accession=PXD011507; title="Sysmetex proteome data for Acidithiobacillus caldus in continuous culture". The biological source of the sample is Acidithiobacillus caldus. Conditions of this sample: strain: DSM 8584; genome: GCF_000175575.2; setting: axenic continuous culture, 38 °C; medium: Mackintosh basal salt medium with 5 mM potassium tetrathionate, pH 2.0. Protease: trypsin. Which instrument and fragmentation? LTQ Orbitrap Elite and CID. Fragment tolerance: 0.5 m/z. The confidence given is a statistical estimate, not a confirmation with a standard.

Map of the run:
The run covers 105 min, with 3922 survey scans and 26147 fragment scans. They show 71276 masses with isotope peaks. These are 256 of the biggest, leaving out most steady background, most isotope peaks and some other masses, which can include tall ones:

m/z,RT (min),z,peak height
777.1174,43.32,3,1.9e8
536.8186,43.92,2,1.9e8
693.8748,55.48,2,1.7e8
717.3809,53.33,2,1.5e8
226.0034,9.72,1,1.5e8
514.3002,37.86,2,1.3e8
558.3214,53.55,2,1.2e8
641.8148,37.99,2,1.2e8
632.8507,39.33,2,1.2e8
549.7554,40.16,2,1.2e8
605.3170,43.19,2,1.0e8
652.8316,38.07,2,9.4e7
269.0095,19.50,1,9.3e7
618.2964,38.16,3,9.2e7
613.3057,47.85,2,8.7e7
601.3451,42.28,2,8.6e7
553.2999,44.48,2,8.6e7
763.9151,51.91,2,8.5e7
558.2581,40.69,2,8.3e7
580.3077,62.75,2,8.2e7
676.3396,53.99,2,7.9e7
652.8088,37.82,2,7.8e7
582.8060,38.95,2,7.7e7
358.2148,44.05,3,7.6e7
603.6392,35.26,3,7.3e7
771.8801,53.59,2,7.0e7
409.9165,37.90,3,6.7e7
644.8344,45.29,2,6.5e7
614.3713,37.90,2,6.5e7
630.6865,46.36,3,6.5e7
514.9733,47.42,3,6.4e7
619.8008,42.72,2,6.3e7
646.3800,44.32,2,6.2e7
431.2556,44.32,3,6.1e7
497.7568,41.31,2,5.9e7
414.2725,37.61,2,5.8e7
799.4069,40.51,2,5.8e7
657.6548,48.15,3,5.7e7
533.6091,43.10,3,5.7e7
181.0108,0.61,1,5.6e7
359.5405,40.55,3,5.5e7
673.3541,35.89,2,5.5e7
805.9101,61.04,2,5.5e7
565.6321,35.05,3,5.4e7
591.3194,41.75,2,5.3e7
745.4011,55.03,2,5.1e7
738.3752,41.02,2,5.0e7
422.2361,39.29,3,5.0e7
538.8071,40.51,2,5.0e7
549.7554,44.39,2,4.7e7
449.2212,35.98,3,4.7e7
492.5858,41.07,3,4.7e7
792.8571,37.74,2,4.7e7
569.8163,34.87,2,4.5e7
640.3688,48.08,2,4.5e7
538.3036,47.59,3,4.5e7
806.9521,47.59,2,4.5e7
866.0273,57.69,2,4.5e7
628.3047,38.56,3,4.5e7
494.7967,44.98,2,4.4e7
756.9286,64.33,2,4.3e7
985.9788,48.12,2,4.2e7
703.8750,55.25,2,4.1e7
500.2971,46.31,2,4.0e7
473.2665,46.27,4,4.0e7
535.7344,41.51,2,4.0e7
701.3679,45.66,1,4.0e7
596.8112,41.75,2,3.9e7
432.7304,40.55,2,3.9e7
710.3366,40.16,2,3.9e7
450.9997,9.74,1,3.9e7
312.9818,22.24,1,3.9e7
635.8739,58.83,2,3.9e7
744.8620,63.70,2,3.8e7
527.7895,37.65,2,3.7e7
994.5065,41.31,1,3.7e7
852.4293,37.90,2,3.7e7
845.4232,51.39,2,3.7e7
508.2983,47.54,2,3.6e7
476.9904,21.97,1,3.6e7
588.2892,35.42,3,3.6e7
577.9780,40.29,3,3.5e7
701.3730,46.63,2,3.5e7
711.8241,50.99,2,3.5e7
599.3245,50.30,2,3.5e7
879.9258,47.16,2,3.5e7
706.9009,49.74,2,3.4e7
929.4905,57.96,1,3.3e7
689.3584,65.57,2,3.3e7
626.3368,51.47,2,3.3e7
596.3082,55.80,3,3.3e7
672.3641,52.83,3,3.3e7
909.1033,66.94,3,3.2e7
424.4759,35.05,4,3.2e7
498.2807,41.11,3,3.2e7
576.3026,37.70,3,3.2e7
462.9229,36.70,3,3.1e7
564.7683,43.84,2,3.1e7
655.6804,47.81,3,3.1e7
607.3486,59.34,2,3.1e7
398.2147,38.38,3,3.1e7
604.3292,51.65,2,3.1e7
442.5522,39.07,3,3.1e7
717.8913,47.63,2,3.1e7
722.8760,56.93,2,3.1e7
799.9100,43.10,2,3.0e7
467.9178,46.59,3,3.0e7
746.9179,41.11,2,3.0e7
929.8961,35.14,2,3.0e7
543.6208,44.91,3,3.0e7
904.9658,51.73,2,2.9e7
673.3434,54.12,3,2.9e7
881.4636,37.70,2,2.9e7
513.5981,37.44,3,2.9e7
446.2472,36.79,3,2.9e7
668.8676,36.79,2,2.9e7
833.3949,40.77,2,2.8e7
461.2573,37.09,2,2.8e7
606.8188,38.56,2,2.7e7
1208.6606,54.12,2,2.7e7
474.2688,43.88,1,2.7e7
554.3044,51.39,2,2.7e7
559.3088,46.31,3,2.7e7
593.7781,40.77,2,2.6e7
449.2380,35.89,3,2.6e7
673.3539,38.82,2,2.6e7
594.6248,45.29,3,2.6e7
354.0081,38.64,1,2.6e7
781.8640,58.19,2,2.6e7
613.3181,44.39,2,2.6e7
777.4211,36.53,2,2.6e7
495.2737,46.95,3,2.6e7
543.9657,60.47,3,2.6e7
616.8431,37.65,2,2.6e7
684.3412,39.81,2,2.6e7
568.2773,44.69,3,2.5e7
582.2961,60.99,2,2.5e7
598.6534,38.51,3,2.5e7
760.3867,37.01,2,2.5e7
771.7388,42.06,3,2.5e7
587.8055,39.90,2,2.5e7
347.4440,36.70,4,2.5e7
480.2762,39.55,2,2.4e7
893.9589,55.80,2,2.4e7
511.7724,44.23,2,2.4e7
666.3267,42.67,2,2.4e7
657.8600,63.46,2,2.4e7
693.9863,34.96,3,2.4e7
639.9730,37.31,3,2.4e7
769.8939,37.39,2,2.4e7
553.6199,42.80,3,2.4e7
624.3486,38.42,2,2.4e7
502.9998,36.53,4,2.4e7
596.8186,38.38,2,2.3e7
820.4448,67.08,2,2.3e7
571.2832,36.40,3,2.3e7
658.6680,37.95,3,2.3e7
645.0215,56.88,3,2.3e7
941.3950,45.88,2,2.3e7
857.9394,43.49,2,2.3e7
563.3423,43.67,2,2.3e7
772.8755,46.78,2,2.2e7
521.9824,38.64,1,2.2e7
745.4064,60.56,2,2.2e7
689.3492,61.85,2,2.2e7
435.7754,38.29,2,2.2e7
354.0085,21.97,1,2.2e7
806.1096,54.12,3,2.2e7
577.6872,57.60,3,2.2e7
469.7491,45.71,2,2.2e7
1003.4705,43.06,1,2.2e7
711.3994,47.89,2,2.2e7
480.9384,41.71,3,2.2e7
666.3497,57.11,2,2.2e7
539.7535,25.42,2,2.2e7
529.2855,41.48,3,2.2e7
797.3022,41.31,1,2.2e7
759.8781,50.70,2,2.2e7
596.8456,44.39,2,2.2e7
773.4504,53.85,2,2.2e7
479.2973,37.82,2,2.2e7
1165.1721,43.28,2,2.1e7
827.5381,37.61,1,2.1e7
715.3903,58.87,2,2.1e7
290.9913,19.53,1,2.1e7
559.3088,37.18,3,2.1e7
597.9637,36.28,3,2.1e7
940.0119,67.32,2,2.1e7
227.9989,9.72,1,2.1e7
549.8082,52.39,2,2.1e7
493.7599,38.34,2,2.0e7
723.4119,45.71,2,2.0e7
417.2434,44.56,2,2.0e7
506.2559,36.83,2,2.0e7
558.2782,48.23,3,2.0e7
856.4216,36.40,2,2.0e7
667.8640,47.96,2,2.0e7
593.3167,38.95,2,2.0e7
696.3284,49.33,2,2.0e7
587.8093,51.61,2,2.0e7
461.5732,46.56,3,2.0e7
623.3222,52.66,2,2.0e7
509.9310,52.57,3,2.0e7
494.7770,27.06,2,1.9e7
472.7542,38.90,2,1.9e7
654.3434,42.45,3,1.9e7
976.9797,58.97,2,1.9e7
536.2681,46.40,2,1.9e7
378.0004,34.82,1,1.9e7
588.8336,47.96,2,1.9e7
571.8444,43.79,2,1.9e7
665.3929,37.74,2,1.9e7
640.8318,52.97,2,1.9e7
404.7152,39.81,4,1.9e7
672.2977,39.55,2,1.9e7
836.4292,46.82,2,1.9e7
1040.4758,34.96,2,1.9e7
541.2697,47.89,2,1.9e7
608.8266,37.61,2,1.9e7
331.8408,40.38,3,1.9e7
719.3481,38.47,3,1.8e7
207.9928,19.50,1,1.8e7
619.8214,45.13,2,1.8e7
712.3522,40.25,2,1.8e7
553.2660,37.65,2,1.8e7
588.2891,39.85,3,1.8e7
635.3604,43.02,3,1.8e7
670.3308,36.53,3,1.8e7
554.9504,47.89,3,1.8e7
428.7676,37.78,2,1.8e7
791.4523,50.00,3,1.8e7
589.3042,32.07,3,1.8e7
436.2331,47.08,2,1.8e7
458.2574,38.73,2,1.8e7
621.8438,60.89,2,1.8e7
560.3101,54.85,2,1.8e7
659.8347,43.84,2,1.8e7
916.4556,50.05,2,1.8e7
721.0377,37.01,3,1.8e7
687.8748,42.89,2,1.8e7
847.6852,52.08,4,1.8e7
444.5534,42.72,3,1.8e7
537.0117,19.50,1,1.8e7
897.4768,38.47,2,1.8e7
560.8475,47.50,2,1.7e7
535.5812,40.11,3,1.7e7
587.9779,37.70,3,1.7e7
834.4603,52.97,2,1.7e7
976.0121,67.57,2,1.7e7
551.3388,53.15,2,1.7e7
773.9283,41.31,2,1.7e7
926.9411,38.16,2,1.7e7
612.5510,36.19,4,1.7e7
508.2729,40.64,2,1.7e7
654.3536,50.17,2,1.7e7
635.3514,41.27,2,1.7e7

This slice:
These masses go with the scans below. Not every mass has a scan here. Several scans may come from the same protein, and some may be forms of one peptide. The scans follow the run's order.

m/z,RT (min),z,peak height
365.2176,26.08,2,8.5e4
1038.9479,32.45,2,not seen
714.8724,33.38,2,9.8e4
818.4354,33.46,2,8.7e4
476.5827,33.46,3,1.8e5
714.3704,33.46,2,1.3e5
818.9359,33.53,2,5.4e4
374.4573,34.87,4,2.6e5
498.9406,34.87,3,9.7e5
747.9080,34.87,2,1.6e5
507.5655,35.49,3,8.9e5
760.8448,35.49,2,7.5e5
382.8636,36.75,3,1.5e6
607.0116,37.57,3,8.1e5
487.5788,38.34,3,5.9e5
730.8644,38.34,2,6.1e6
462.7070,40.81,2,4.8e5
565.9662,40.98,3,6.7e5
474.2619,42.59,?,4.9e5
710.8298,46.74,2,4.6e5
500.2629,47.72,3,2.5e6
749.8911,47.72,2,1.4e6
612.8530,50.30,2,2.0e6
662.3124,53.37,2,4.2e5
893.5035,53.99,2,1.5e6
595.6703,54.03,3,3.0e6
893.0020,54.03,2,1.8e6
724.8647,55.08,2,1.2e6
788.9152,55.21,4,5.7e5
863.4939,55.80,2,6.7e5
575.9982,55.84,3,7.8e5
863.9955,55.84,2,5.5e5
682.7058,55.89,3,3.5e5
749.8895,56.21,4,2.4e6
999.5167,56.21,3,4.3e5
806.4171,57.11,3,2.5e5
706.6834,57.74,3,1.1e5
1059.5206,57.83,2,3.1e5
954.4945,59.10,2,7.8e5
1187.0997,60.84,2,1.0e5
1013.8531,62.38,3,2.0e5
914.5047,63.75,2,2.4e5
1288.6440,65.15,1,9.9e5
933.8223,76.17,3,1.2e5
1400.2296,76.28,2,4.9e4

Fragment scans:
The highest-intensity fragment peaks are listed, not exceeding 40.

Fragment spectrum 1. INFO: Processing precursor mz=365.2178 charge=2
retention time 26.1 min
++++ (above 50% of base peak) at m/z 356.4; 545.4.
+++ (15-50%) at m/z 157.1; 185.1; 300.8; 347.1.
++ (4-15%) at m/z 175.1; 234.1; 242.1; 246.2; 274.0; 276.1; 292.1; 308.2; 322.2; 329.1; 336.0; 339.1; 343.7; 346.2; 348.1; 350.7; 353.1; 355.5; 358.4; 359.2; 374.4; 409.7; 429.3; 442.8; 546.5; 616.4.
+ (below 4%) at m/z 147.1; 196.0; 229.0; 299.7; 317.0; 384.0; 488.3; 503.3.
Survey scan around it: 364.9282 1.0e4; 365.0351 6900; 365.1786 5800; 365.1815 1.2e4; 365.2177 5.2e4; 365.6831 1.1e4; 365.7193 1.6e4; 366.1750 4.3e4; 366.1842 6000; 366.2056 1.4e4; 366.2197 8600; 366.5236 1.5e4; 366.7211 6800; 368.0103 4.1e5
Likeliest peptide: LAGEIAR
P(correct): 99%
Source protein: Glutamate synthase large subunit (BAE27_14585, A0A1E7YJ78)
Identified fragments:
- 545.4: y5
- 356.4: prec-H2O(2+)
- 185.1: b2
- 157.1: a2 or y1-H2O
- 359.2: y3
- 616.4: y6
- 353.1: b4-H2O
- 546.5: y5 M+1
- 242.1: b3
- 246.2: y2
- 175.1: y1
- 488.3: y4

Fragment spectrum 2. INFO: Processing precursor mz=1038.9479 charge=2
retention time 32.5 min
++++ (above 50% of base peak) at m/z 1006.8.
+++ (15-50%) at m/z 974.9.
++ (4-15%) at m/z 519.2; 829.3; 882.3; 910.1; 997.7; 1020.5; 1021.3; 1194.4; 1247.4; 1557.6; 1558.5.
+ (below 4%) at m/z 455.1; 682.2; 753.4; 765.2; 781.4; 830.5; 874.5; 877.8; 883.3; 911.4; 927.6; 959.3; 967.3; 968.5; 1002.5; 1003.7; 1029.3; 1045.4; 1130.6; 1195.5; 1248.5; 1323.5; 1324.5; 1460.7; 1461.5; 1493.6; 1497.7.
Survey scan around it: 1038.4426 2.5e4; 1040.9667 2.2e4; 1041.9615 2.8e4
Likeliest peptide: unknown

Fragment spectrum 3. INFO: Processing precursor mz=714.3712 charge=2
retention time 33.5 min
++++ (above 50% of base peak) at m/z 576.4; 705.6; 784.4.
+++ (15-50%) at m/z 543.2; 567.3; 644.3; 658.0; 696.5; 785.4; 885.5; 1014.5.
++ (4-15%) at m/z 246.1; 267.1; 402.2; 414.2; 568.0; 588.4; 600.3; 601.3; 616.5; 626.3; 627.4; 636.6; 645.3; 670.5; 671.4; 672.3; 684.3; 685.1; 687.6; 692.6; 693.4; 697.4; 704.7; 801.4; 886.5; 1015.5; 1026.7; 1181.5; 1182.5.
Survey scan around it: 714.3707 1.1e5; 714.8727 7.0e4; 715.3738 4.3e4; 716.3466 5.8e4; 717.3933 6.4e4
Likeliest peptide: IYHETPVADVQR
P(correct): 99%
Source protein: phosphoglucomutase (alpha-D-glucose-1,6-bisphosphate-dependent) (BAE30_15835, A0A1E7YRX7)
Identified fragments:
- 705.6: prec-H2O(2+)
- 576.4: y10(2+)
- 784.4: y7
- 885.5: y8
- 644.3: b5
- 1014.5: y9
- 567.3: y10-H2O(2+)
- 543.2: b4
- 658.0: y11(2+)
- 785.4: y7 M+1
- 414.2: b3
- 626.3: b5-H2O
- 402.2: y3
- 886.5: y8 M+1
- 1015.5: y9 M+1
- 645.3: b5 M+1
- 588.4: y5

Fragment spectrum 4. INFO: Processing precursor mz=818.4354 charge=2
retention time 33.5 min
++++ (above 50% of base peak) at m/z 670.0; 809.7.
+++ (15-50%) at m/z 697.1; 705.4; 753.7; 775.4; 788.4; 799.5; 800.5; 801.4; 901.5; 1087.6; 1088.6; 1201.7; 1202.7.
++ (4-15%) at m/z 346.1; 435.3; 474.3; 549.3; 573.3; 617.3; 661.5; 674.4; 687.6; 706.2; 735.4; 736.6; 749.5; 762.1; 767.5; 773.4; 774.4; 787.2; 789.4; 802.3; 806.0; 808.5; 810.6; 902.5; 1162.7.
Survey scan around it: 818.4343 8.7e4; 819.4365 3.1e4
Likeliest peptide: ILAHNGELNTVQGNR
P(correct): 99%
Source protein: Glutamate synthase large subunit (BAE27_14585, A0A1E7YJ78)
Identified fragments:
- 809.7: prec-H2O(2+)
- 670.0: y12(2+)
- 705.4: y13(2+)
- 1087.6: y10
- 1201.7: y11
- 901.5: y8
- 788.4: y7
- 1202.7: y11 M+1
- 1088.6: y10 M+1
- 762.1: y14(2+)
- 735.4: b7
- 674.4: y6
- 474.3: y4
- 902.5: y8 M+1
- 573.3: y5
- 789.4: y7 M+1
- 549.3: b5
- 1162.7: b11
- 435.3: b4
- 346.1: y3

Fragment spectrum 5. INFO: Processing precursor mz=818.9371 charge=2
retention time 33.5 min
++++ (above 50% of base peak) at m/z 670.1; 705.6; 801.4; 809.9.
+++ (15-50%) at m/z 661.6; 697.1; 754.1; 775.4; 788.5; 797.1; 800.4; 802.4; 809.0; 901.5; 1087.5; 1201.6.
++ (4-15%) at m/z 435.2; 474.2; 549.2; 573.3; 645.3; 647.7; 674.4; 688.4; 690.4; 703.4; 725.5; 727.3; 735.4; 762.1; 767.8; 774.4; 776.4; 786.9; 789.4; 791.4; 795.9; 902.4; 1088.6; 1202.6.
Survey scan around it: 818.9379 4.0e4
Likeliest peptide: ILAHNGELNTVQGNR at M+1
P(correct): 99%
Source protein: Glutamate synthase large subunit (BAE27_14585, A0A1E7YJ78)
Identified fragments:
- 670.1: y12(2+)
- 705.6: y13(2+)
- 1201.6: y11
- 1087.5: y10
- 788.5: y7
- 901.5: y8
- 1202.6: y11 M+1
- 735.4: b7
- 1088.6: y10 M+1
- 762.1: y14(2+)
- 674.4: y6
- 474.2: y4
- 549.2: b5
- 902.4: y8 M+1
- 789.4: y7 M+1
- 573.3: y5
- 435.2: b4

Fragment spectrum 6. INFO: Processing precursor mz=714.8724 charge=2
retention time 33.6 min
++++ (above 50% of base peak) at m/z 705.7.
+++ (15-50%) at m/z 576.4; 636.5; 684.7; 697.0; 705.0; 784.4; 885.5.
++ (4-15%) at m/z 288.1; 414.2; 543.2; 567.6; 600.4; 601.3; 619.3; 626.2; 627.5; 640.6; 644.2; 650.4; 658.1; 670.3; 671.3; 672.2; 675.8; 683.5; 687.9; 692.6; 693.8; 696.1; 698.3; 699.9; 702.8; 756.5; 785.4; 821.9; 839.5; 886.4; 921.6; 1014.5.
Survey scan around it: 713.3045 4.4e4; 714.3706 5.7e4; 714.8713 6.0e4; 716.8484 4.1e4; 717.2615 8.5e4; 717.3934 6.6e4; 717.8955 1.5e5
Likeliest peptide: IYHETPVADVQR at M+1
P(correct): 99%
Source protein: phosphoglucomutase (alpha-D-glucose-1,6-bisphosphate-dependent) (BAE30_15835, A0A1E7YRX7)
Identified fragments:
- 705.7: prec-H2O(2+)
- 576.4: y10(2+)
- 784.4: y7
- 885.5: y8
- 627.5: b11(2+)
- 644.2: b5
- 1014.5: y9
- 886.4: y8 M+1
- 785.4: y7 M+1
- 414.2: b3
- 543.2: b4
- 670.3: y6-NH3
- 626.2: b5-H2O

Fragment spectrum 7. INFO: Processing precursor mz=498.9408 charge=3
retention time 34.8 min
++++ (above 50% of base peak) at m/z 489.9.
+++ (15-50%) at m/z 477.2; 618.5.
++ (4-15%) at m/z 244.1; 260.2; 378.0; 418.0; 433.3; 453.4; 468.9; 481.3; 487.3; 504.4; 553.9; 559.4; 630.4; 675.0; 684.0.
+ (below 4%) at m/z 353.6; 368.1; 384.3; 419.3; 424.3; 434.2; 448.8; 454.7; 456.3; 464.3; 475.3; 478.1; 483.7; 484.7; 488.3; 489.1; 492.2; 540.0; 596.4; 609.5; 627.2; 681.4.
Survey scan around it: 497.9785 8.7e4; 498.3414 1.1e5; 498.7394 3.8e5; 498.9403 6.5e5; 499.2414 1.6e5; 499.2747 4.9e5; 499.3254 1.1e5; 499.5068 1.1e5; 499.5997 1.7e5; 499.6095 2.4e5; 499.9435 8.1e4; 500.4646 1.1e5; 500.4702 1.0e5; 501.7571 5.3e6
Likeliest peptide: AGDNRLTHAAVELK
P(correct): 99%
Source protein: YicC family protein (BAE27_05845, A0A1E7YWG8)
Identified fragments:
- 618.5: b12(2+)
- 260.2: y2
- 418.0: y11(3+)
- 630.4: y6
- 559.4: y5
- 244.1: b3
- 684.0: y12(2+)
- 384.3: y7(2+)

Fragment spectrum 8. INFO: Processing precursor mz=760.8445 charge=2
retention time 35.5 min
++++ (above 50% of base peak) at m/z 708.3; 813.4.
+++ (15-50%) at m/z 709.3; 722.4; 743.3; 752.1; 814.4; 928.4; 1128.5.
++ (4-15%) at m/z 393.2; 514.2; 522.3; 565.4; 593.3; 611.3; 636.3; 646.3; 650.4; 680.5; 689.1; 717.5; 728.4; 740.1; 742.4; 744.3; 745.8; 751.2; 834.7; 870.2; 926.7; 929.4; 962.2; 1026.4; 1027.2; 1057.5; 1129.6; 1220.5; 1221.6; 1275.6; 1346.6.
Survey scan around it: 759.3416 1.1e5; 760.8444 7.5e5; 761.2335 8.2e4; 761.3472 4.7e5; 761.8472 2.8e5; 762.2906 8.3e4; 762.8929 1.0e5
Likeliest peptide: SGRYEDYQEFAR
P(correct): 99%
Source protein: Glutamate synthase large subunit (BAE27_14585, A0A1E7YJ78)
Identified fragments:
- 813.4: y6
- 708.3: b6
- 752.1: prec-H2O(2+)
- 814.4: y6 M+1
- 709.3: b6 M+1
- 928.4: y7
- 1128.5: b9
- 1220.5: y9
- 1057.5: y8
- 593.3: b5
- 717.5: y11(2+)
- 1221.6: y9 M+1
- 929.4: y7 M+1
- 1346.6: b11
- 393.2: y3
- 1129.6: b9 M+1
- 565.4: a5
- 522.3: y4
- 689.1: y10(2+)
- 1275.6: b10
- 650.4: y5
- 611.3: y9(2+)

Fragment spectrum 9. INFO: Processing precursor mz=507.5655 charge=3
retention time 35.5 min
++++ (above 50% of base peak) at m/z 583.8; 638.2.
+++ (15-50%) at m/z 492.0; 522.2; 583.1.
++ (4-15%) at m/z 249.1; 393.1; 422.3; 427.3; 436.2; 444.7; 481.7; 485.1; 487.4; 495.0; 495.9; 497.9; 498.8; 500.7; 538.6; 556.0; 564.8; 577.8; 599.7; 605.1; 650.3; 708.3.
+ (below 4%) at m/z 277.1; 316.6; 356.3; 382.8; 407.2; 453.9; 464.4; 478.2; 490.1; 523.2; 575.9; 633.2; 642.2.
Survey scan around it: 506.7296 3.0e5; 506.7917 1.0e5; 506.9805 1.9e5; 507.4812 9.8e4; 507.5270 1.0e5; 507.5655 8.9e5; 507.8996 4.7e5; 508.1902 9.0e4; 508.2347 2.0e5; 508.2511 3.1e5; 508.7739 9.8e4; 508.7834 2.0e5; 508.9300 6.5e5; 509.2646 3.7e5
The same neutral mass as scan 8, in a different charge state and at about the same time. Shared peaks include that scan's b6, y3, y4 and y5.
Likeliest peptide: SGRYEDYQEFAR
P(correct): 99%
Source protein: Glutamate synthase large subunit (BAE27_14585, A0A1E7YJ78)
Identified fragments:
- 638.2: b10(2+)
- 522.2: y4
- 500.7: b8(2+)
- 393.1: y3
- 436.2: b7(2+) or a4
- 564.8: b9(2+)
- 650.3: y5
- 708.3: b6
- 407.2: y6(2+)
- 523.2: y4 M+1

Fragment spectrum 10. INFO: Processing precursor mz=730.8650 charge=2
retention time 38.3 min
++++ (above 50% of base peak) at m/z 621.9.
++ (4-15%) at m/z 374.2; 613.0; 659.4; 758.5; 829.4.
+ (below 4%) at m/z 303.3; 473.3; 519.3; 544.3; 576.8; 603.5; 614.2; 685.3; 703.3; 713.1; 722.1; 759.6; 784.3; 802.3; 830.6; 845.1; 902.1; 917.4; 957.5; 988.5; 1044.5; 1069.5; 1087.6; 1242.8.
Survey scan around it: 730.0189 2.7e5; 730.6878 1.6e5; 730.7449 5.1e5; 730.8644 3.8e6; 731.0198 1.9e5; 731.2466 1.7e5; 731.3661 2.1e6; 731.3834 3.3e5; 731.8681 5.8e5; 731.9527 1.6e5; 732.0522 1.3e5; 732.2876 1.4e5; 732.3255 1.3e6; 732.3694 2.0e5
Likeliest peptide: SMPTSQAVDAVAQR
P(correct): 99%
Source protein: phosphoglucomutase (alpha-D-glucose-1,6-bisphosphate-dependent) (BAE30_15835, A0A1E7YRX7)
Identified fragments:
- 621.9: y12(2+)
- 613.0: y12-H2O(2+)
- 659.4: y6
- 374.2: y3
- 829.4: y8
- 758.5: y7
- 1087.6: b11
- 722.1: prec-H2O(2+)
- 544.3: y5
- 473.3: y4
- 1242.8: y12
- 784.3: b8-H2O
- 957.5: y9
- 685.3: b7-H2O
- 802.3: b8
- 703.3: b7
- 988.5: b10
- 1069.5: b11-H2O
- 917.4: b9
- 830.6: y8 M+1
- 759.6: y7 M+1

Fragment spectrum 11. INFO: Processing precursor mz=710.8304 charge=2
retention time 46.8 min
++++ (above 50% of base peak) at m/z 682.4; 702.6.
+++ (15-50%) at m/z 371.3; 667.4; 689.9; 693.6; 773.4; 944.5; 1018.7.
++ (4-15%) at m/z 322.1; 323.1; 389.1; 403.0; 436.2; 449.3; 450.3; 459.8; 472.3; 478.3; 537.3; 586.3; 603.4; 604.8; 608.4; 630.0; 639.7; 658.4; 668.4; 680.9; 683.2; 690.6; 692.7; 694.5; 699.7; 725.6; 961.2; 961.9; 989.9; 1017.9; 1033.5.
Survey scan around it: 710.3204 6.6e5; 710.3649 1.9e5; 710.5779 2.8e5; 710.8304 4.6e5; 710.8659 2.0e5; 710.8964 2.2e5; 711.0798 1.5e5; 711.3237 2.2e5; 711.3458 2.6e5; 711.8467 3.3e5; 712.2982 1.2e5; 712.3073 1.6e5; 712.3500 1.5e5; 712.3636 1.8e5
Likeliest peptide: no reliable match

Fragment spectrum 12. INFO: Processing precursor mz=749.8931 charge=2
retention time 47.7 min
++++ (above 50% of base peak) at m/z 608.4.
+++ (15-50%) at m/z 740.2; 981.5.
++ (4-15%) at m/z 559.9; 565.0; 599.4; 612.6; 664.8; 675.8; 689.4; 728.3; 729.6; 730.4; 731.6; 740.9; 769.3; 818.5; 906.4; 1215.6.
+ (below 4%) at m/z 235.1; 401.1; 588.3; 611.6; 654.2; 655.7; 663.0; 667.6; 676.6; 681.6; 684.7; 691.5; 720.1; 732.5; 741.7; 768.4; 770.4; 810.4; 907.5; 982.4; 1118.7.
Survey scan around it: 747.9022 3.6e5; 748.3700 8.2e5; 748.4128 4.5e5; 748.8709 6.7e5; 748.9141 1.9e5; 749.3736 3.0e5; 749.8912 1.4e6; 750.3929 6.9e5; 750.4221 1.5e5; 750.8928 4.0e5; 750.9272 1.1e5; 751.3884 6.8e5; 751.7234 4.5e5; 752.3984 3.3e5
Likeliest peptide: LGIPHYETPTGWK
P(correct): 99%
Source protein: phosphoglucomutase (alpha-D-glucose-1,6-bisphosphate-dependent) (BAE30_15835, A0A1E7YRX7)
Identified fragments:
- 608.4: y10(2+)
- 981.5: y8
- 599.4: y10-H2O(2+)
- 1215.6: y10
- 559.9: y9(2+)
- 664.8: y11(2+)
- 818.5: y7
- 689.4: y6
- 588.3: y5
- 982.4: y8 M+1
- 810.4: b7

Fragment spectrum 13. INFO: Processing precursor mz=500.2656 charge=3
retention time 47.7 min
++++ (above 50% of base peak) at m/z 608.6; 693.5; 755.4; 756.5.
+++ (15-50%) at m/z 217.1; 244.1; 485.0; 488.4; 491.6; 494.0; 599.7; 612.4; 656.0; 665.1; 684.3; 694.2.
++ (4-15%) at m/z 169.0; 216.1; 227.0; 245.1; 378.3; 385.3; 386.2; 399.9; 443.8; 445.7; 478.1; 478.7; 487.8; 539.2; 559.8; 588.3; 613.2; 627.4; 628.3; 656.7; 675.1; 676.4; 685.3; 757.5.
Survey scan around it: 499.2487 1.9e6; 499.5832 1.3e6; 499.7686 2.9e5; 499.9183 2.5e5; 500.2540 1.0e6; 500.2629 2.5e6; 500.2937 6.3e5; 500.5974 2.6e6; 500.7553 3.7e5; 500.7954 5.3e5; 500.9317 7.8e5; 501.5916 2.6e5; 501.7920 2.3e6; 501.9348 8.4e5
The same neutral mass as scan 12, in a different charge state and at about the same time. The peaks in common include scan 12's y5, y9(2+), y10(2+) and y11(2+).
Likeliest peptide: LGIPHYETPTGWK
P(correct): 99%
Source protein: phosphoglucomutase (alpha-D-glucose-1,6-bisphosphate-dependent) (BAE30_15835, A0A1E7YRX7)
Identified fragments:
- 608.6: y10(2+)
- 693.5: y12(2+)
- 665.1: y11(2+)
- 491.6: y8(2+) or y4
- 656.0: y11-H2O(2+)
- 443.8: y11(3+)
- 588.3: y5
- 559.8: y9(2+)

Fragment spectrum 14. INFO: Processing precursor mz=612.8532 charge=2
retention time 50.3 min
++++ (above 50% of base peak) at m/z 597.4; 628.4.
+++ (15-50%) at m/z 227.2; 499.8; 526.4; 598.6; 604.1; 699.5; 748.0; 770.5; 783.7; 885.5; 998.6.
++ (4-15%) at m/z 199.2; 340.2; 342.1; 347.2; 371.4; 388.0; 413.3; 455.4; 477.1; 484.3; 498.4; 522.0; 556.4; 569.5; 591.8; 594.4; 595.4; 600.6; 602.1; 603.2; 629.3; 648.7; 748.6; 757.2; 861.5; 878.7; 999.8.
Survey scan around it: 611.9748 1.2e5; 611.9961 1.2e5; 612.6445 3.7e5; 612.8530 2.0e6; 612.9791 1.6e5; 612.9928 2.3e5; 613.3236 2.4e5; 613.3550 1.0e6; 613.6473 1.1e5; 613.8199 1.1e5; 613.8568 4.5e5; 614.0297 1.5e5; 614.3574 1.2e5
Likeliest peptide: ILLDAAPAIDGR
P(correct): 99%
Source protein: Glutamate synthase large subunit (BAE27_14585, A0A1E7YJ78)
Identified fragments:
- 628.4: y6
- 597.4: b6
- 998.6: y10
- 699.5: y7
- 885.5: y9
- 770.5: y8
- 604.1: prec-H2O(2+)
- 499.8: y10(2+)
- 526.4: b5
- 227.2: b2
- 455.4: b4
- 629.3: y6 M+1
- 569.5: a6
- 347.2: y3
- 199.2: a2
- 878.7: b9
- 999.8: y10 M+1
- 861.5: b9-NH3
- 498.4: a5
- 340.2: b3
- 556.4: y11(2+)

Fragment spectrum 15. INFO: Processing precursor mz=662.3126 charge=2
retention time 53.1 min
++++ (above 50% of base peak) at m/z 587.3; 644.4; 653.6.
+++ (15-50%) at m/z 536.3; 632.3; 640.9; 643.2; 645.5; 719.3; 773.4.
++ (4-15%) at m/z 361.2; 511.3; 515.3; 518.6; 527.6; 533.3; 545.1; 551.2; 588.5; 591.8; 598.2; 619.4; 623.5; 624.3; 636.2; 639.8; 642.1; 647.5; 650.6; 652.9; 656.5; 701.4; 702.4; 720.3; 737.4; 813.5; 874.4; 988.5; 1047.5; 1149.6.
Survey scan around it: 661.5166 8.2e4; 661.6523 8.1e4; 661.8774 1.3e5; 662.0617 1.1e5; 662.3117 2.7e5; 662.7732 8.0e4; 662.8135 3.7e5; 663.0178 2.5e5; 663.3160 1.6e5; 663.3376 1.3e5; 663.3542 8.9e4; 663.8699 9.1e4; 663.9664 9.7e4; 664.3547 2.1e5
Likeliest peptide: FSTNTWPEWR
P(correct): 99%
Source protein: Glutamate synthase large subunit (BAE27_14585, A0A1E7YJ78)
Identified fragments:
- 653.6: prec-H2O(2+)
- 587.3: y4
- 536.3: y8-H2O(2+)
- 773.4: y5
- 719.3: b6-H2O
- 737.4: b6
- 545.1: y8(2+)
- 361.2: y2
- 874.4: y6
- 533.3: b5-H2O
- 551.2: b5
- 988.5: y7
- 1149.6: b9

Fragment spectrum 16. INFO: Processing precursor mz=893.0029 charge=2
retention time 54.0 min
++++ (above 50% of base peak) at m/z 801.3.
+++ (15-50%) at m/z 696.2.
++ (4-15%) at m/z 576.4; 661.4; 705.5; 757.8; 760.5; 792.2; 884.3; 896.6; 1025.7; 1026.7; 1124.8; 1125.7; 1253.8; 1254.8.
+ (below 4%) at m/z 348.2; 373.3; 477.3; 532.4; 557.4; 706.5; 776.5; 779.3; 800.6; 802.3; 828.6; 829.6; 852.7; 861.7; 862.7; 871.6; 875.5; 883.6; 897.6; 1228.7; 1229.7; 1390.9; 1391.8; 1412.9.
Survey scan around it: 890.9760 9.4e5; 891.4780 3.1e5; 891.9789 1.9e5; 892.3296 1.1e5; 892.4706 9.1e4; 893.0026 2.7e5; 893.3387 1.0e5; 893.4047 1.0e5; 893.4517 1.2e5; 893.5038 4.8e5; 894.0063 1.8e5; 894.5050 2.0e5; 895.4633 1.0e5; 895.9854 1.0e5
Likeliest peptide: AIPLHEVEPIEAITPR
P(correct): 99%
Source protein: Glutamate synthase large subunit (BAE27_14585, A0A1E7YJ78)
Identified fragments:
- 801.3: y14(2+)
- 696.2: y12(2+)
- 1025.7: y9
- 1124.8: y10
- 1253.8: y11
- 896.6: y8
- 1254.8: y11 M+1
- 1026.7: y9 M+1
- 1125.7: y10 M+1
- 661.4: b6
- 760.5: b7
- 1390.9: y12
- 557.4: y5
- 897.6: y8 M+1
- 373.3: y3
- 1228.7: b11
- 871.6: b8-H2O
- 1391.8: y12 M+1
- 532.4: b5
- 1229.7: b11 M+1
- 1412.9: b13

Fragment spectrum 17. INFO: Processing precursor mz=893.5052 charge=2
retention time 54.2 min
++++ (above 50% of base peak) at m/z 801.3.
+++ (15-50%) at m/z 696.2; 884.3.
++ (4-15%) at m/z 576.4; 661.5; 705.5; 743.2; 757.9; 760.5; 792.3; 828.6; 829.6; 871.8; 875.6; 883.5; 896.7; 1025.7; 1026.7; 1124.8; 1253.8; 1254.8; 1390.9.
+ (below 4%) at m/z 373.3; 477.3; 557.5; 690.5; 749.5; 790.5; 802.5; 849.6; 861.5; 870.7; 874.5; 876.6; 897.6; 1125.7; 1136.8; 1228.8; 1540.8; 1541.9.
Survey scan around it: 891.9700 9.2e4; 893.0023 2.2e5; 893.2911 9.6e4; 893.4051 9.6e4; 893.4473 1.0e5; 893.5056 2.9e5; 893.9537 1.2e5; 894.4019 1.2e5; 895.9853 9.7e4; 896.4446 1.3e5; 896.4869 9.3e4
Likeliest peptide: AIPLHEVEPIEAITPR at M+1
P(correct): 99%
Source protein: Glutamate synthase large subunit (BAE27_14585, A0A1E7YJ78)
Identified fragments:
- 801.3: y14(2+)
- 884.3: prec-H2O(2+)
- 696.2: y12(2+)
- 1025.7: y9
- 1124.8: y10
- 1253.8: y11
- 896.7: y8
- 661.5: b6
- 1390.9: y12
- 760.5: b7
- 1026.7: y9 M+1
- 1254.8: y11 M+1
- 1125.7: y10 M+1
- 557.5: y5
- 897.6: y8 M+1
- 1228.8: b11
- 373.3: y3

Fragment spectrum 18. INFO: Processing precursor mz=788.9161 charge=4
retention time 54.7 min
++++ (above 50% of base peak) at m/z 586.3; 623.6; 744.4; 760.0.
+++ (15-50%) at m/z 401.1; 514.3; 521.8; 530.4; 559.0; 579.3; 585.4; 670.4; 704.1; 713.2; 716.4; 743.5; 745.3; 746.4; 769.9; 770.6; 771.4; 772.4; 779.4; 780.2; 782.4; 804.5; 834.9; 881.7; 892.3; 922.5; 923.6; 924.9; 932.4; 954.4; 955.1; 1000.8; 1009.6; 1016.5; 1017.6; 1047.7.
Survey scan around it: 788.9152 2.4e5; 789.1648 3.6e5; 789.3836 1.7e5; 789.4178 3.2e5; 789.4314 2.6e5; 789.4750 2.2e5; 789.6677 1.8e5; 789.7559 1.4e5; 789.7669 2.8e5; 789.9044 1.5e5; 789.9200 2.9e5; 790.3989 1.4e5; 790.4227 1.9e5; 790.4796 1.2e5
Likeliest peptide: RLGAPAGTVVHGEPLPDFGGAHPDPNLVYAK
P(correct): 90%
Source protein: phosphoglucomutase (alpha-D-glucose-1,6-bisphosphate-dependent) (BAE30_15835, A0A1E7YRX7)
Identified fragments:
- 744.4: y21(3+)
- 1016.5: y9
- 834.9: b17(2+)
- 713.2: b22(3+)
- 922.5: b10
- 1047.7: y20(2+)
- 1000.8: b21(2+)
- 954.4: y18(2+)
- 743.5: y14(2+)
- 804.5: y7
- 530.4: b11(2+)
- 924.9: b28(3+)
- 1017.6: y9 M+1
- 923.6: b10 M+1
- 559.0: b12(2+)

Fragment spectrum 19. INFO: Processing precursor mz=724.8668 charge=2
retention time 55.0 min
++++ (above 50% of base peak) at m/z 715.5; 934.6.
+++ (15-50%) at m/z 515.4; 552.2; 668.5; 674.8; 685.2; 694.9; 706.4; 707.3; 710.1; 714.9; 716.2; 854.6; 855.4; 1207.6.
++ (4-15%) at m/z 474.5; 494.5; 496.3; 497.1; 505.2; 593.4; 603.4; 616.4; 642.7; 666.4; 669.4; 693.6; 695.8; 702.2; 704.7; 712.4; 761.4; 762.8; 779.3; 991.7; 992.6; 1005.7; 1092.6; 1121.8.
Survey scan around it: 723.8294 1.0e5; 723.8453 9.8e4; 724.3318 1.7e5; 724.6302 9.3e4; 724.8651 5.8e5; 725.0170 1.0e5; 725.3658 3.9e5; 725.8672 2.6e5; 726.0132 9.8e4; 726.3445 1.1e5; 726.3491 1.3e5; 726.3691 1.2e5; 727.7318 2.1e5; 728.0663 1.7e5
Likeliest peptide: IQDSAPYAEWLR
P(correct): 99%
Source protein: Glutamate synthase large subunit (BAE27_14585, A0A1E7YJ78)
Identified fragments:
- 934.6: y7
- 715.5: prec-H2O(2+)
- 1207.6: y10
- 668.5: y11(2+)
- 515.4: b5
- 1092.6: y9
- 603.4: y4
- 1005.7: y8
- 474.5: y3

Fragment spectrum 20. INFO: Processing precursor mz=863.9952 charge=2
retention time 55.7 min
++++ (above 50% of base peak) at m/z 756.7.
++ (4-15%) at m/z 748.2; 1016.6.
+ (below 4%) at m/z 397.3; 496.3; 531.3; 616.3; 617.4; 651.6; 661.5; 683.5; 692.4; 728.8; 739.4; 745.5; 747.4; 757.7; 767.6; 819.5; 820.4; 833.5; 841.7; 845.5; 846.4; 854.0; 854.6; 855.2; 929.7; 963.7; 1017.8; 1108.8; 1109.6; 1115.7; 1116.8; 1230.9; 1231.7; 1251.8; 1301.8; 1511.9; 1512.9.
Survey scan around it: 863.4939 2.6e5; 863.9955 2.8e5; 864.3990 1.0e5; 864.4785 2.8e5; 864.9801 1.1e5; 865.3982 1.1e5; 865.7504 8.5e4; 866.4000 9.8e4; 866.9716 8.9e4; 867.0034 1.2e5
Likeliest peptide: TIPIADVSALKNELNK at M+1
P(correct): 99%
Source protein: Uncharacterized protein (BAE27_03000, A0A1E7YQ99)
Identified fragments:
- 756.7: y14(2+)
- 1016.6: y9
- 617.4: y5
- 397.3: a4
- 651.6: y12(2+)
- 745.5: y6
- 854.6: prec-H2O(2+)
- 841.7: y7-NH3
- 1115.7: y10
- 1511.9: y14
- 1301.8: y12
- 1109.6: b11
- 1512.9: y14 M+1
- 963.7: b10-H2O
- 1116.8: y10 M+1
- 496.3: b5
- 692.4: b7-H2O

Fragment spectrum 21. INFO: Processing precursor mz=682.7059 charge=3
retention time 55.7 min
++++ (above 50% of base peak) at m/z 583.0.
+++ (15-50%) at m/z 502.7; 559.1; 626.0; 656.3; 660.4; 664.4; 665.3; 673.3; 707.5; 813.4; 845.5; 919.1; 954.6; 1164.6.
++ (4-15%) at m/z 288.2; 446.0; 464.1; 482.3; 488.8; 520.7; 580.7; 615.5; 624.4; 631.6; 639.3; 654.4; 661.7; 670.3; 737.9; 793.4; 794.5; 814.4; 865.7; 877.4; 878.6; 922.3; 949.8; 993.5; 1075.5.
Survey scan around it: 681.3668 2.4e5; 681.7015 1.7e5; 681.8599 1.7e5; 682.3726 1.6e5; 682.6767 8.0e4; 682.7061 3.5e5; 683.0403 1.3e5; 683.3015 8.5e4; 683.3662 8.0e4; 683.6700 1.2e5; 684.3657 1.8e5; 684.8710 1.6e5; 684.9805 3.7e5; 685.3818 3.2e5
Likeliest peptide: HAFSQPVTLAQALTNYRK at M+1
P(correct): 99%
Source protein: Glutamate synthase large subunit (BAE27_14585, A0A1E7YJ78)
Identified fragments:
- 919.1: y16(2+)
- 845.5: y15(2+)
- 954.6: y17(2+)
- 664.4: y5-NH3
- 865.7: y7
- 737.9: y13(2+)
- 794.5: y6
- 482.3: b9-H2O(2+)
- 993.5: y8

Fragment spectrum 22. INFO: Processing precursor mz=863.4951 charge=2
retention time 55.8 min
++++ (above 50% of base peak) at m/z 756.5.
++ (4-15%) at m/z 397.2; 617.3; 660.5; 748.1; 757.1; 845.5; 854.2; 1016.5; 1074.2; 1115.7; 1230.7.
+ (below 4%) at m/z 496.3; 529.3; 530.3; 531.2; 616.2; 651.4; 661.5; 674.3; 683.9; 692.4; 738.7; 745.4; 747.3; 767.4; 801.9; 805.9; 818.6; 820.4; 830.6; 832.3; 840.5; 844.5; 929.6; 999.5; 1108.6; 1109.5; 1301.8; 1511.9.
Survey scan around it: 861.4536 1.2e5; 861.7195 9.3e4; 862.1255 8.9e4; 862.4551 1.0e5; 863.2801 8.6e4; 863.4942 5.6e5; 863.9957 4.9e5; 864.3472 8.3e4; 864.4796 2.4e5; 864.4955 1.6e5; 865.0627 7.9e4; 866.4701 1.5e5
Likeliest peptide: TIPIADVSALKNELNK
P(correct): 99%
Source protein: Uncharacterized protein (BAE27_03000, A0A1E7YQ99)
Identified fragments:
- 756.5: y14(2+)
- 854.2: prec-H2O(2+)
- 1016.5: y9
- 617.3: y5
- 1115.7: y10
- 397.2: a4
- 1230.7: y11
- 745.4: y6
- 1109.5: b11
- 1511.9: y14
- 1301.8: y12
- 651.4: y12(2+)
- 692.4: b7-H2O
- 929.6: y8
- 496.3: b5

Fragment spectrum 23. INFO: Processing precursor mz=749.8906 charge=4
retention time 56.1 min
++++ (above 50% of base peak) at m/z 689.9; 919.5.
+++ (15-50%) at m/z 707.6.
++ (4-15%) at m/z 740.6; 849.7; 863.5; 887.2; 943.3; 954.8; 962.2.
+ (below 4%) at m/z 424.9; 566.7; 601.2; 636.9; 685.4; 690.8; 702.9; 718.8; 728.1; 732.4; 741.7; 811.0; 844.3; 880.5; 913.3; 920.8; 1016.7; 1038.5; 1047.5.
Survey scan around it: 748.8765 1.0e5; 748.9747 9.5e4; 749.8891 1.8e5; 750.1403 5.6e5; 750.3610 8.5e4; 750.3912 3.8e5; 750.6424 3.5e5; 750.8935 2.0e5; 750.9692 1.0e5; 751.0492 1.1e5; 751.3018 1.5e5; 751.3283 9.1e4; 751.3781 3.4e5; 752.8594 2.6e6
Likeliest peptide: LGAPAGTVVHGEPLPDFGGAHPDPNLVYAK
P(correct): 90%
Source protein: phosphoglucomutase (alpha-D-glucose-1,6-bisphosphate-dependent) (BAE30_15835, A0A1E7YRX7)
Identified fragments:
- 689.9: b15-H2O(2+)
- 919.5: y8
- 707.6: y6
- 962.2: y29(3+)
- 863.5: y25(3+)
- 954.8: y18(2+)
- 566.7: y16(3+)
- 636.9: y18(3+)

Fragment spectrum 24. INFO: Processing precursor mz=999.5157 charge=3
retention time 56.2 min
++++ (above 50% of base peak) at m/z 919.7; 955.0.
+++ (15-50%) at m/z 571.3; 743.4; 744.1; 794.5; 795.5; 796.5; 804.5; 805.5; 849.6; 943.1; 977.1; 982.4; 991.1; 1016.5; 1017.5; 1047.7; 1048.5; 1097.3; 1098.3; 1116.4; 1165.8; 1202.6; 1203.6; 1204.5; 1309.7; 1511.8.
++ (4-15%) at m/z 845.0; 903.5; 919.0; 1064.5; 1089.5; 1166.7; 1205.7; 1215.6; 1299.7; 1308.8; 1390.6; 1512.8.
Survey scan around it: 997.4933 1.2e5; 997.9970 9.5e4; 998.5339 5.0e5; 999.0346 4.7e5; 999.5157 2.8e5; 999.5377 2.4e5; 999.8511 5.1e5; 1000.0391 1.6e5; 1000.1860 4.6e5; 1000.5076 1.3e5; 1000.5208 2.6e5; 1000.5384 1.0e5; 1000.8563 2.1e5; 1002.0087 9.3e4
Relative to scan 18, this peptide measures about 156.11 Da lighter. Shared peaks include scan 18's y7, y9, y14(2+) and y20(2+).
Likeliest peptide: LGAPAGTVVHGEPLPDFGGAHPDPNLVYAK
P(correct): 90%
Source protein: phosphoglucomutase (alpha-D-glucose-1,6-bisphosphate-dependent) (BAE30_15835, A0A1E7YRX7)
Identified fragments:
- 919.7: y8
- 804.5: y7
- 1116.4: y21(2+)
- 1016.5: y9
- 1097.3: b23(2+)
- 743.4: y14(2+)
- 943.1: y28(3+)
- 1165.8: y22(2+)
- 849.6: y16(2+) or b18-H2O(2+)
- 1202.6: b25(2+)
- 1047.7: y20(2+)
- 991.1: b21(2+)
- 805.5: y7 M+1
- 1017.5: y9 M+1
- 1511.8: b16
- 1089.5: b12
- 1308.8: b27(2+)
- 1390.6: b28(2+)
- 1215.6: y23(2+)
- 1299.7: b14
- 903.5: b10
- 1512.8: b16 M+1

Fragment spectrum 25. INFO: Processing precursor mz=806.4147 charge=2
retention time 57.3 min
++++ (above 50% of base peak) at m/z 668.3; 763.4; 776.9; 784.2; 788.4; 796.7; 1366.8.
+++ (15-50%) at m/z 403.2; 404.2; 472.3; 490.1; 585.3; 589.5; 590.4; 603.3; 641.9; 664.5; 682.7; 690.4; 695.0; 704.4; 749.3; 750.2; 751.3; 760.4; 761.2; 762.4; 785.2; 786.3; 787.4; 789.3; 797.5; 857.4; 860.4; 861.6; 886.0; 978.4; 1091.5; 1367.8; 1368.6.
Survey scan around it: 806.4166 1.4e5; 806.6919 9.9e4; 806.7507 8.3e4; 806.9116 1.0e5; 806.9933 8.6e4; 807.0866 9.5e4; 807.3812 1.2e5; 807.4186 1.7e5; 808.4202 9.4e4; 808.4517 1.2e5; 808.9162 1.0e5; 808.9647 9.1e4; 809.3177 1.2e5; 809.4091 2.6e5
Likeliest peptide: IYPEYLQDAFQPK
P(correct): 45%
Source protein: Lipid-A-disaccharide synthase (BAE27_12690, A0A1E7YK24), if the peptide is right
Identified fragments:
- 668.3: y11(2+)
- 1091.5: y9-H2O

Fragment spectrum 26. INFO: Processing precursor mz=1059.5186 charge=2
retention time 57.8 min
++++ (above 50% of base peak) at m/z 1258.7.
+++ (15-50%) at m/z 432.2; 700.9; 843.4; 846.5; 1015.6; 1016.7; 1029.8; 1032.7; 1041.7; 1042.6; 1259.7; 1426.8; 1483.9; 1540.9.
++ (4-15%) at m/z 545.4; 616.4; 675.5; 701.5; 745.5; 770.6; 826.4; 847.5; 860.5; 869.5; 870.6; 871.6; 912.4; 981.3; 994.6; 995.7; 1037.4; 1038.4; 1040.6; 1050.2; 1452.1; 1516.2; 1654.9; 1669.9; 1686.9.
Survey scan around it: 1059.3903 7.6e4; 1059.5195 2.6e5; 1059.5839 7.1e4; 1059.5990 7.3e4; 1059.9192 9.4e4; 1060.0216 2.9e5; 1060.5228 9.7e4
Likeliest peptide: YNVSNGGPAPESVTEAIWAR
P(correct): 99%
Source protein: phosphoglucomutase (alpha-D-glucose-1,6-bisphosphate-dependent) (BAE30_15835, A0A1E7YRX7)
Identified fragments:
- 1258.7: y11
- 1426.8: y13
- 846.5: y7
- 1032.7: y9
- 1259.7: y11 M+1
- 1540.9: y15
- 1483.9: y14
- 432.2: y3
- 1015.6: y9-NH3
- 843.4: b9-NH3
- 616.4: y5
- 1686.9: b17
- 871.6: y17(2+)
- 1654.9: y16
- 860.5: b9
- 545.4: y4
- 1669.9: b17-NH3
- 847.5: y7 M+1
- 745.5: y6

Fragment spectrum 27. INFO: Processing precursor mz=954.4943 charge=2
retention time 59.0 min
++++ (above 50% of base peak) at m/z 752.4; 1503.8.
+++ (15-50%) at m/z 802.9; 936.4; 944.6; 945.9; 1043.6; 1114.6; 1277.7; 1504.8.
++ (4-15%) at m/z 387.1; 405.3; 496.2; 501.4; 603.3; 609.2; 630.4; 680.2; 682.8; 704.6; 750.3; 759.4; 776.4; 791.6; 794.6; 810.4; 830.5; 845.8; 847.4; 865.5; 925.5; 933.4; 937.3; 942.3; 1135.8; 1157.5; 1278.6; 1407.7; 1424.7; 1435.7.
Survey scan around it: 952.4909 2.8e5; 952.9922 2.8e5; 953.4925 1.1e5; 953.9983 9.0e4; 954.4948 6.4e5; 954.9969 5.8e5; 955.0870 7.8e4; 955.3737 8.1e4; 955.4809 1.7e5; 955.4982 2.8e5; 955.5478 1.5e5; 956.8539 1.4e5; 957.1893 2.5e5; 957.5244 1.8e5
Likeliest peptide: FGVTPEYAVNAEELQIK
P(correct): 99%
Source protein: Glutamate synthase large subunit (BAE27_14585, A0A1E7YJ78)
Identified fragments:
- 1503.8: y13
- 752.4: y13(2+)
- 944.6: y8
- 802.9: y14(2+)
- 1277.7: y11
- 1114.6: y10
- 1043.6: y9
- 1504.8: y13 M+1
- 936.4: a9
- 387.1: b4-H2O
- 759.4: y6
- 405.3: b4
- 776.4: b7-H2O
- 603.3: a6
- 847.4: b8-H2O
- 830.5: y7
- 501.4: y4
- 865.5: b8
- 1278.6: b12
- 1407.7: b13
- 630.4: y5

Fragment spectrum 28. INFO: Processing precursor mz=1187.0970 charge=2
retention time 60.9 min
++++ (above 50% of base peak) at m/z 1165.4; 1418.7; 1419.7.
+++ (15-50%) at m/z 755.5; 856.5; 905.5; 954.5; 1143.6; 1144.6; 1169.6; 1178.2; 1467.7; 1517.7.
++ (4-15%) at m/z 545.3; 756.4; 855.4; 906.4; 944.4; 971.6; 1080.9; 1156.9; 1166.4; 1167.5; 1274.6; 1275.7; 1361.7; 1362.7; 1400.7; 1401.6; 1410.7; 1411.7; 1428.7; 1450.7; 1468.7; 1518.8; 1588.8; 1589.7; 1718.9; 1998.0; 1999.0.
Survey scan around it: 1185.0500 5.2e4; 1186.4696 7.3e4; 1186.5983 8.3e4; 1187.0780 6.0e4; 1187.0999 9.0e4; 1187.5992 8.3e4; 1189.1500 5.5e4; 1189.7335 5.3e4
Likeliest peptide: VLAEGGQEAVGSMGDDTPIAVLSR at M+1
P(correct): 99%
Source protein: Glutamate synthase large subunit (BAE27_14585, A0A1E7YJ78)
Identified fragments:
- 1418.7: y14
- 1419.7: y14 M+1
- 1143.6: y11
- 755.5: y7
- 1517.7: y15
- 954.5: b10
- 1144.6: y11 M+1
- 856.5: y8
- 1274.6: y12
- 1518.8: y15 M+1
- 1080.9: y22(2+)
- 1361.7: y13
- 971.6: y9
- 1275.7: y12 M+1
- 1588.8: y16
- 545.3: y5
- 1589.7: y16 M+1
- 855.4: b9
- 1998.0: b21
- 1999.0: b21 M+1
- 1400.7: y14-H2O
- 1362.7: y13 M+1

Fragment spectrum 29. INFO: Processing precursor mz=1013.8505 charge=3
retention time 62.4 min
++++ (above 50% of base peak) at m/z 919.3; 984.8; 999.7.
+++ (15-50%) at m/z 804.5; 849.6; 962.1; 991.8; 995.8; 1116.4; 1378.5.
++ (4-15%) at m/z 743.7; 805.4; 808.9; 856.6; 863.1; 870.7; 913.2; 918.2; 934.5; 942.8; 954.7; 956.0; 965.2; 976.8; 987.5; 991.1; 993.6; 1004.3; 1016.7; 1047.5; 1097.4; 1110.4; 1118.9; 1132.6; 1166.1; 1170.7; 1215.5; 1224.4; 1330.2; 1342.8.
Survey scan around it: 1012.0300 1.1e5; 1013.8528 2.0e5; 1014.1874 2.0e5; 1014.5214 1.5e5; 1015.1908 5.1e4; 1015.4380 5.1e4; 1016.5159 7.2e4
Likeliest peptide: (carb)-LGAPAGTVVHGEPLPDFGGAHPDPNLVYAK
P(correct): 30%
Source protein: phosphoglucomutase (alpha-D-glucose-1,6-bisphosphate-dependent) (BAE30_15835, A0A1E7YRX7), if the peptide is right
Identified fragments:
- 919.3: y8 or y27(3+)
- 1378.5: y27(2+)
- 804.5: y7
- 1116.4: y21(2+)
- 849.6: y16(2+)
- 962.1: y29(3+)
- 954.7: y18(2+)
- 743.7: y14(2+)
- 1118.9: b23(2+)
- 805.4: y7 M+1
- 1047.5: y20(2+)
- 1342.8: b14
- 1016.7: y9
- 1132.6: b12

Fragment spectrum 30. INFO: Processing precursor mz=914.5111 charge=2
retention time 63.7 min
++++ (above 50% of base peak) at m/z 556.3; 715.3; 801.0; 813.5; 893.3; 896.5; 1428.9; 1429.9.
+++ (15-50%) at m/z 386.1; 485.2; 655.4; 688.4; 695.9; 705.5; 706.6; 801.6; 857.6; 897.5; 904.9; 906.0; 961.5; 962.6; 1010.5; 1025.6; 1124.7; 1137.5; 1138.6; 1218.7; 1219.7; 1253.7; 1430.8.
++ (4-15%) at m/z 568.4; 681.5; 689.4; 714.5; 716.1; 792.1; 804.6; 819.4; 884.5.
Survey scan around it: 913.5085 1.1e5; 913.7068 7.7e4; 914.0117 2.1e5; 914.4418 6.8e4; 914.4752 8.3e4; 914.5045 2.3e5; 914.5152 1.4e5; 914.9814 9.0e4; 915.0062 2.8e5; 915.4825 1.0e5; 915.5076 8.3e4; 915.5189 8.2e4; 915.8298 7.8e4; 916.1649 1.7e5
Likeliest peptide: (carb)-AIPLHEVEPIEAITPR
P(correct): 40%
Source protein: Glutamate synthase large subunit (BAE27_14585, A0A1E7YJ78), if the peptide is right
Identified fragments:
- 801.0: y14(2+)
- 896.5: y8
- 897.5: y8 M+1
- 1124.7: y10
- 695.9: y12(2+)
- 1025.6: y9
- 1253.7: y11
- 857.6: y15(2+)
- 792.1: y14-H2O(2+)

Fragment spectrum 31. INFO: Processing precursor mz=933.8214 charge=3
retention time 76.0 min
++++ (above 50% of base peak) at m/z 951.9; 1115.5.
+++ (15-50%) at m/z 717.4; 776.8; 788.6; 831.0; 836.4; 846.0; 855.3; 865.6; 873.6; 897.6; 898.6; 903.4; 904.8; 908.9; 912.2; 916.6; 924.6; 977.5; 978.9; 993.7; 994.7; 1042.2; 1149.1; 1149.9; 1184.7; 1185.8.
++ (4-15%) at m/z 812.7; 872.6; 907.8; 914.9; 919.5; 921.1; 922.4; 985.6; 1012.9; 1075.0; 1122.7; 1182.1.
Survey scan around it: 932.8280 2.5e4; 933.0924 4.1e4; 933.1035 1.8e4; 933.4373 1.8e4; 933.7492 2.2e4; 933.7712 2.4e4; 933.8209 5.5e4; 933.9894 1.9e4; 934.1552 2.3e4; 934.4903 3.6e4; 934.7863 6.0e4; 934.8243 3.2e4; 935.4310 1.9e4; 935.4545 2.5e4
Likeliest peptide: AVVAEEGGAIPPDFGVAQ(deam)IFLPQDTTR
P(correct): 35%
Other candidates: AVVAEEGGAIPPDFGVAQIFLPQDTTR at M+1, probability 15%
The 1 Da shift has two readings: isotope or deamidation.
Source protein: Glutamate synthase large subunit (BAE27_14585, A0A1E7YJ78), if the peptide is right
Identified fragments (first sequence):
- 951.9: y17(2+)
- 912.2: b19(2+)
- 897.6: b10
- 855.3: y15(2+) or b18(2+)
- 1042.2: b21(2+)
- 977.5: y8
- 717.4: y6
- 898.6: b10 M+1
- 985.6: b20(2+)

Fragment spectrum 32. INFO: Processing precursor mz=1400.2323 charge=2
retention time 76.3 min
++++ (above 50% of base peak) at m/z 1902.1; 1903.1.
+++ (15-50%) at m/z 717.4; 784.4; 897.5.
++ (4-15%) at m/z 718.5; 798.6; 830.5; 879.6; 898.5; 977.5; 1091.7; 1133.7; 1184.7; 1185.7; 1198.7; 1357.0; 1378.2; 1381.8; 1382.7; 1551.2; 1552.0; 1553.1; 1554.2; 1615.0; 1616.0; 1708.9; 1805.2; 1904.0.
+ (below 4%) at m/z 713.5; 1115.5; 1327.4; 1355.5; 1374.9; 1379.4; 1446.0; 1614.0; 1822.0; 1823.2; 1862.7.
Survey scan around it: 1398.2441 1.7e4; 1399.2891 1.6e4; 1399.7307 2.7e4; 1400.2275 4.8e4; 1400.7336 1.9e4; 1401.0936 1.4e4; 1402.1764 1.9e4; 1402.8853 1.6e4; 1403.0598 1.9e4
Likeliest peptide: AVVAEEGGAIPPDFGVAQIFLPQDTTR at M+1
P(correct): 90%
Source protein: Glutamate synthase large subunit (BAE27_14585, A0A1E7YJ78)
Identified fragments:
- 1902.1: y17
- 1903.1: y17 M+1
- 897.5: b10
- 717.4: y6
- 784.4: b9
- 898.5: b10 M+1
- 718.5: y6 M+1
- 830.5: y7
- 879.6: b10-H2O
- 1708.9: b18
- 1091.7: b12
- 1822.0: b19
- 1823.2: b19 M+1
- 1446.0: y13
- 713.5: b8

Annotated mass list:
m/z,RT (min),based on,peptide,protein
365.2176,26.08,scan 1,LAGEIAR,Glutamate synthase large subunit (A0A1E7YJ78)
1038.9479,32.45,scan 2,no label,-
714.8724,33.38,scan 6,IYHETPVADVQR at M+1,"phosphoglucomutase (alpha-D-glucose-1,6-bisphosphate-dependent) (A0A1E7YRX7)"
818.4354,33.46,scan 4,ILAHNGELNTVQGNR,Glutamate synthase large subunit (A0A1E7YJ78)
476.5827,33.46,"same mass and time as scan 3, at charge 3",IYHETPVADVQR,"phosphoglucomutase (alpha-D-glucose-1,6-bisphosphate-dependent) (A0A1E7YRX7)"
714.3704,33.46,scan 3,IYHETPVADVQR,"phosphoglucomutase (alpha-D-glucose-1,6-bisphosphate-dependent) (A0A1E7YRX7)"
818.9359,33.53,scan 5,ILAHNGELNTVQGNR at M+1,Glutamate synthase large subunit (A0A1E7YJ78)
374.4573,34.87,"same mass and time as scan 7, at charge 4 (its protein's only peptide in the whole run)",AGDNRLTHAAVELK,YicC family protein (A0A1E7YWG8) (rests on one peptide)
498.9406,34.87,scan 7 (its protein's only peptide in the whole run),AGDNRLTHAAVELK,YicC family protein (A0A1E7YWG8) (rests on one peptide)
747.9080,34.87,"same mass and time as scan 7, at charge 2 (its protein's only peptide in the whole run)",AGDNRLTHAAVELK,YicC family protein (A0A1E7YWG8) (rests on one peptide)
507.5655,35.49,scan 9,SGRYEDYQEFAR,Glutamate synthase large subunit (A0A1E7YJ78)
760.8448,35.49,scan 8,SGRYEDYQEFAR,Glutamate synthase large subunit (A0A1E7YJ78)
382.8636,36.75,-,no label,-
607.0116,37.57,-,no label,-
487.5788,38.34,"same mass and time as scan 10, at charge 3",SMPTSQAVDAVAQR,"phosphoglucomutase (alpha-D-glucose-1,6-bisphosphate-dependent) (A0A1E7YRX7)"
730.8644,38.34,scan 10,SMPTSQAVDAVAQR,"phosphoglucomutase (alpha-D-glucose-1,6-bisphosphate-dependent) (A0A1E7YRX7)"
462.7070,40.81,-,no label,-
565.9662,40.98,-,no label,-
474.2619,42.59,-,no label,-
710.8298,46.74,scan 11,no label,-
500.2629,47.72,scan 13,LGIPHYETPTGWK,"phosphoglucomutase (alpha-D-glucose-1,6-bisphosphate-dependent) (A0A1E7YRX7)"
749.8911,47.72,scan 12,LGIPHYETPTGWK,"phosphoglucomutase (alpha-D-glucose-1,6-bisphosphate-dependent) (A0A1E7YRX7)"
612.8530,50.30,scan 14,ILLDAAPAIDGR,Glutamate synthase large subunit (A0A1E7YJ78)
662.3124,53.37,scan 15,FSTNTWPEWR,Glutamate synthase large subunit (A0A1E7YJ78)
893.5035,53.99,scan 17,AIPLHEVEPIEAITPR at M+1,Glutamate synthase large subunit (A0A1E7YJ78)
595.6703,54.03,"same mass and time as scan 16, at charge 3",AIPLHEVEPIEAITPR,Glutamate synthase large subunit (A0A1E7YJ78)
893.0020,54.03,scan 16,AIPLHEVEPIEAITPR,Glutamate synthase large subunit (A0A1E7YJ78)
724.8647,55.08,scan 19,IQDSAPYAEWLR,Glutamate synthase large subunit (A0A1E7YJ78)
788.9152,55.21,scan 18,RLGAPAGTVVHGEPLPDFGGAHPDPNLVYAK,"phosphoglucomutase (alpha-D-glucose-1,6-bisphosphate-dependent) (A0A1E7YRX7)"
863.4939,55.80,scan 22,TIPIADVSALKNELNK,Uncharacterized protein (A0A1E7YQ99)
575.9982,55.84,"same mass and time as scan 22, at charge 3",TIPIADVSALKNELNK,Uncharacterized protein (A0A1E7YQ99)
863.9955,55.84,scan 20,TIPIADVSALKNELNK at M+1,Uncharacterized protein (A0A1E7YQ99)
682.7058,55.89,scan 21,HAFSQPVTLAQALTNYRK at M+1,Glutamate synthase large subunit (A0A1E7YJ78)
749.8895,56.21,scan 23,LGAPAGTVVHGEPLPDFGGAHPDPNLVYAK,"phosphoglucomutase (alpha-D-glucose-1,6-bisphosphate-dependent) (A0A1E7YRX7)"
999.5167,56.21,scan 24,LGAPAGTVVHGEPLPDFGGAHPDPNLVYAK,"phosphoglucomutase (alpha-D-glucose-1,6-bisphosphate-dependent) (A0A1E7YRX7)"
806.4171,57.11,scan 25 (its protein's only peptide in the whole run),IYPEYLQDAFQPK (only a guess),"Lipid-A-disaccharide synthase (A0A1E7YK24), if the peptide is right (rests on one peptide)"
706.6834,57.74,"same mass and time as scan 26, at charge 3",YNVSNGGPAPESVTEAIWAR,"phosphoglucomutase (alpha-D-glucose-1,6-bisphosphate-dependent) (A0A1E7YRX7)"
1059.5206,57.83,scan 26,YNVSNGGPAPESVTEAIWAR,"phosphoglucomutase (alpha-D-glucose-1,6-bisphosphate-dependent) (A0A1E7YRX7)"
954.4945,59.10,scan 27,FGVTPEYAVNAEELQIK,Glutamate synthase large subunit (A0A1E7YJ78)
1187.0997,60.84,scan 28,VLAEGGQEAVGSMGDDTPIAVLSR at M+1,Glutamate synthase large subunit (A0A1E7YJ78)
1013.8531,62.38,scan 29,(carb)-LGAPAGTVVHGEPLPDFGGAHPDPNLVYAK (only a guess),"phosphoglucomutase (alpha-D-glucose-1,6-bisphosphate-dependent) (A0A1E7YRX7), if the peptide is right"
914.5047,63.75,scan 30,(carb)-AIPLHEVEPIEAITPR (only a guess),"Glutamate synthase large subunit (A0A1E7YJ78), if the peptide is right"
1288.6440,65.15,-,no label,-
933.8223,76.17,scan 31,AVVAEEGGAIPPDFGVAQ(deam)IFLPQDTTR (only a guess),"Glutamate synthase large subunit (A0A1E7YJ78), if the peptide is right"
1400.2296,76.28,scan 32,AVVAEEGGAIPPDFGVAQIFLPQDTTR at M+1,Glutamate synthase large subunit (A0A1E7YJ78)

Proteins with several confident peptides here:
- Scans 1, 4, 5, 8, 9, 14, 15, 16, 17, 19, 21, 27, 28 and 32: 11 peptides of Glutamate synthase large subunit (BAE27_14585, A0A1E7YJ78). These scans cover residues 69-95, 219-228, 235-249, 415-426, 468-491, 682-699, 804-815, 836-851, 909-925, 1211-1222 and 1242-1248 of its 1471 residues. Scans 30 and 31 may belong here too.
- Scans 3, 6, 10, 12, 13, 18, 23, 24 and 26: 6 peptides of phosphoglucomutase (alpha-D-glucose-1,6-bisphosphate-dependent) (BAE30_15835, A0A1E7YRX7). These scans cover residues 127-146, 229-259, 322-348 and 498-509 of its 544 residues. Scan 29 may belong here too.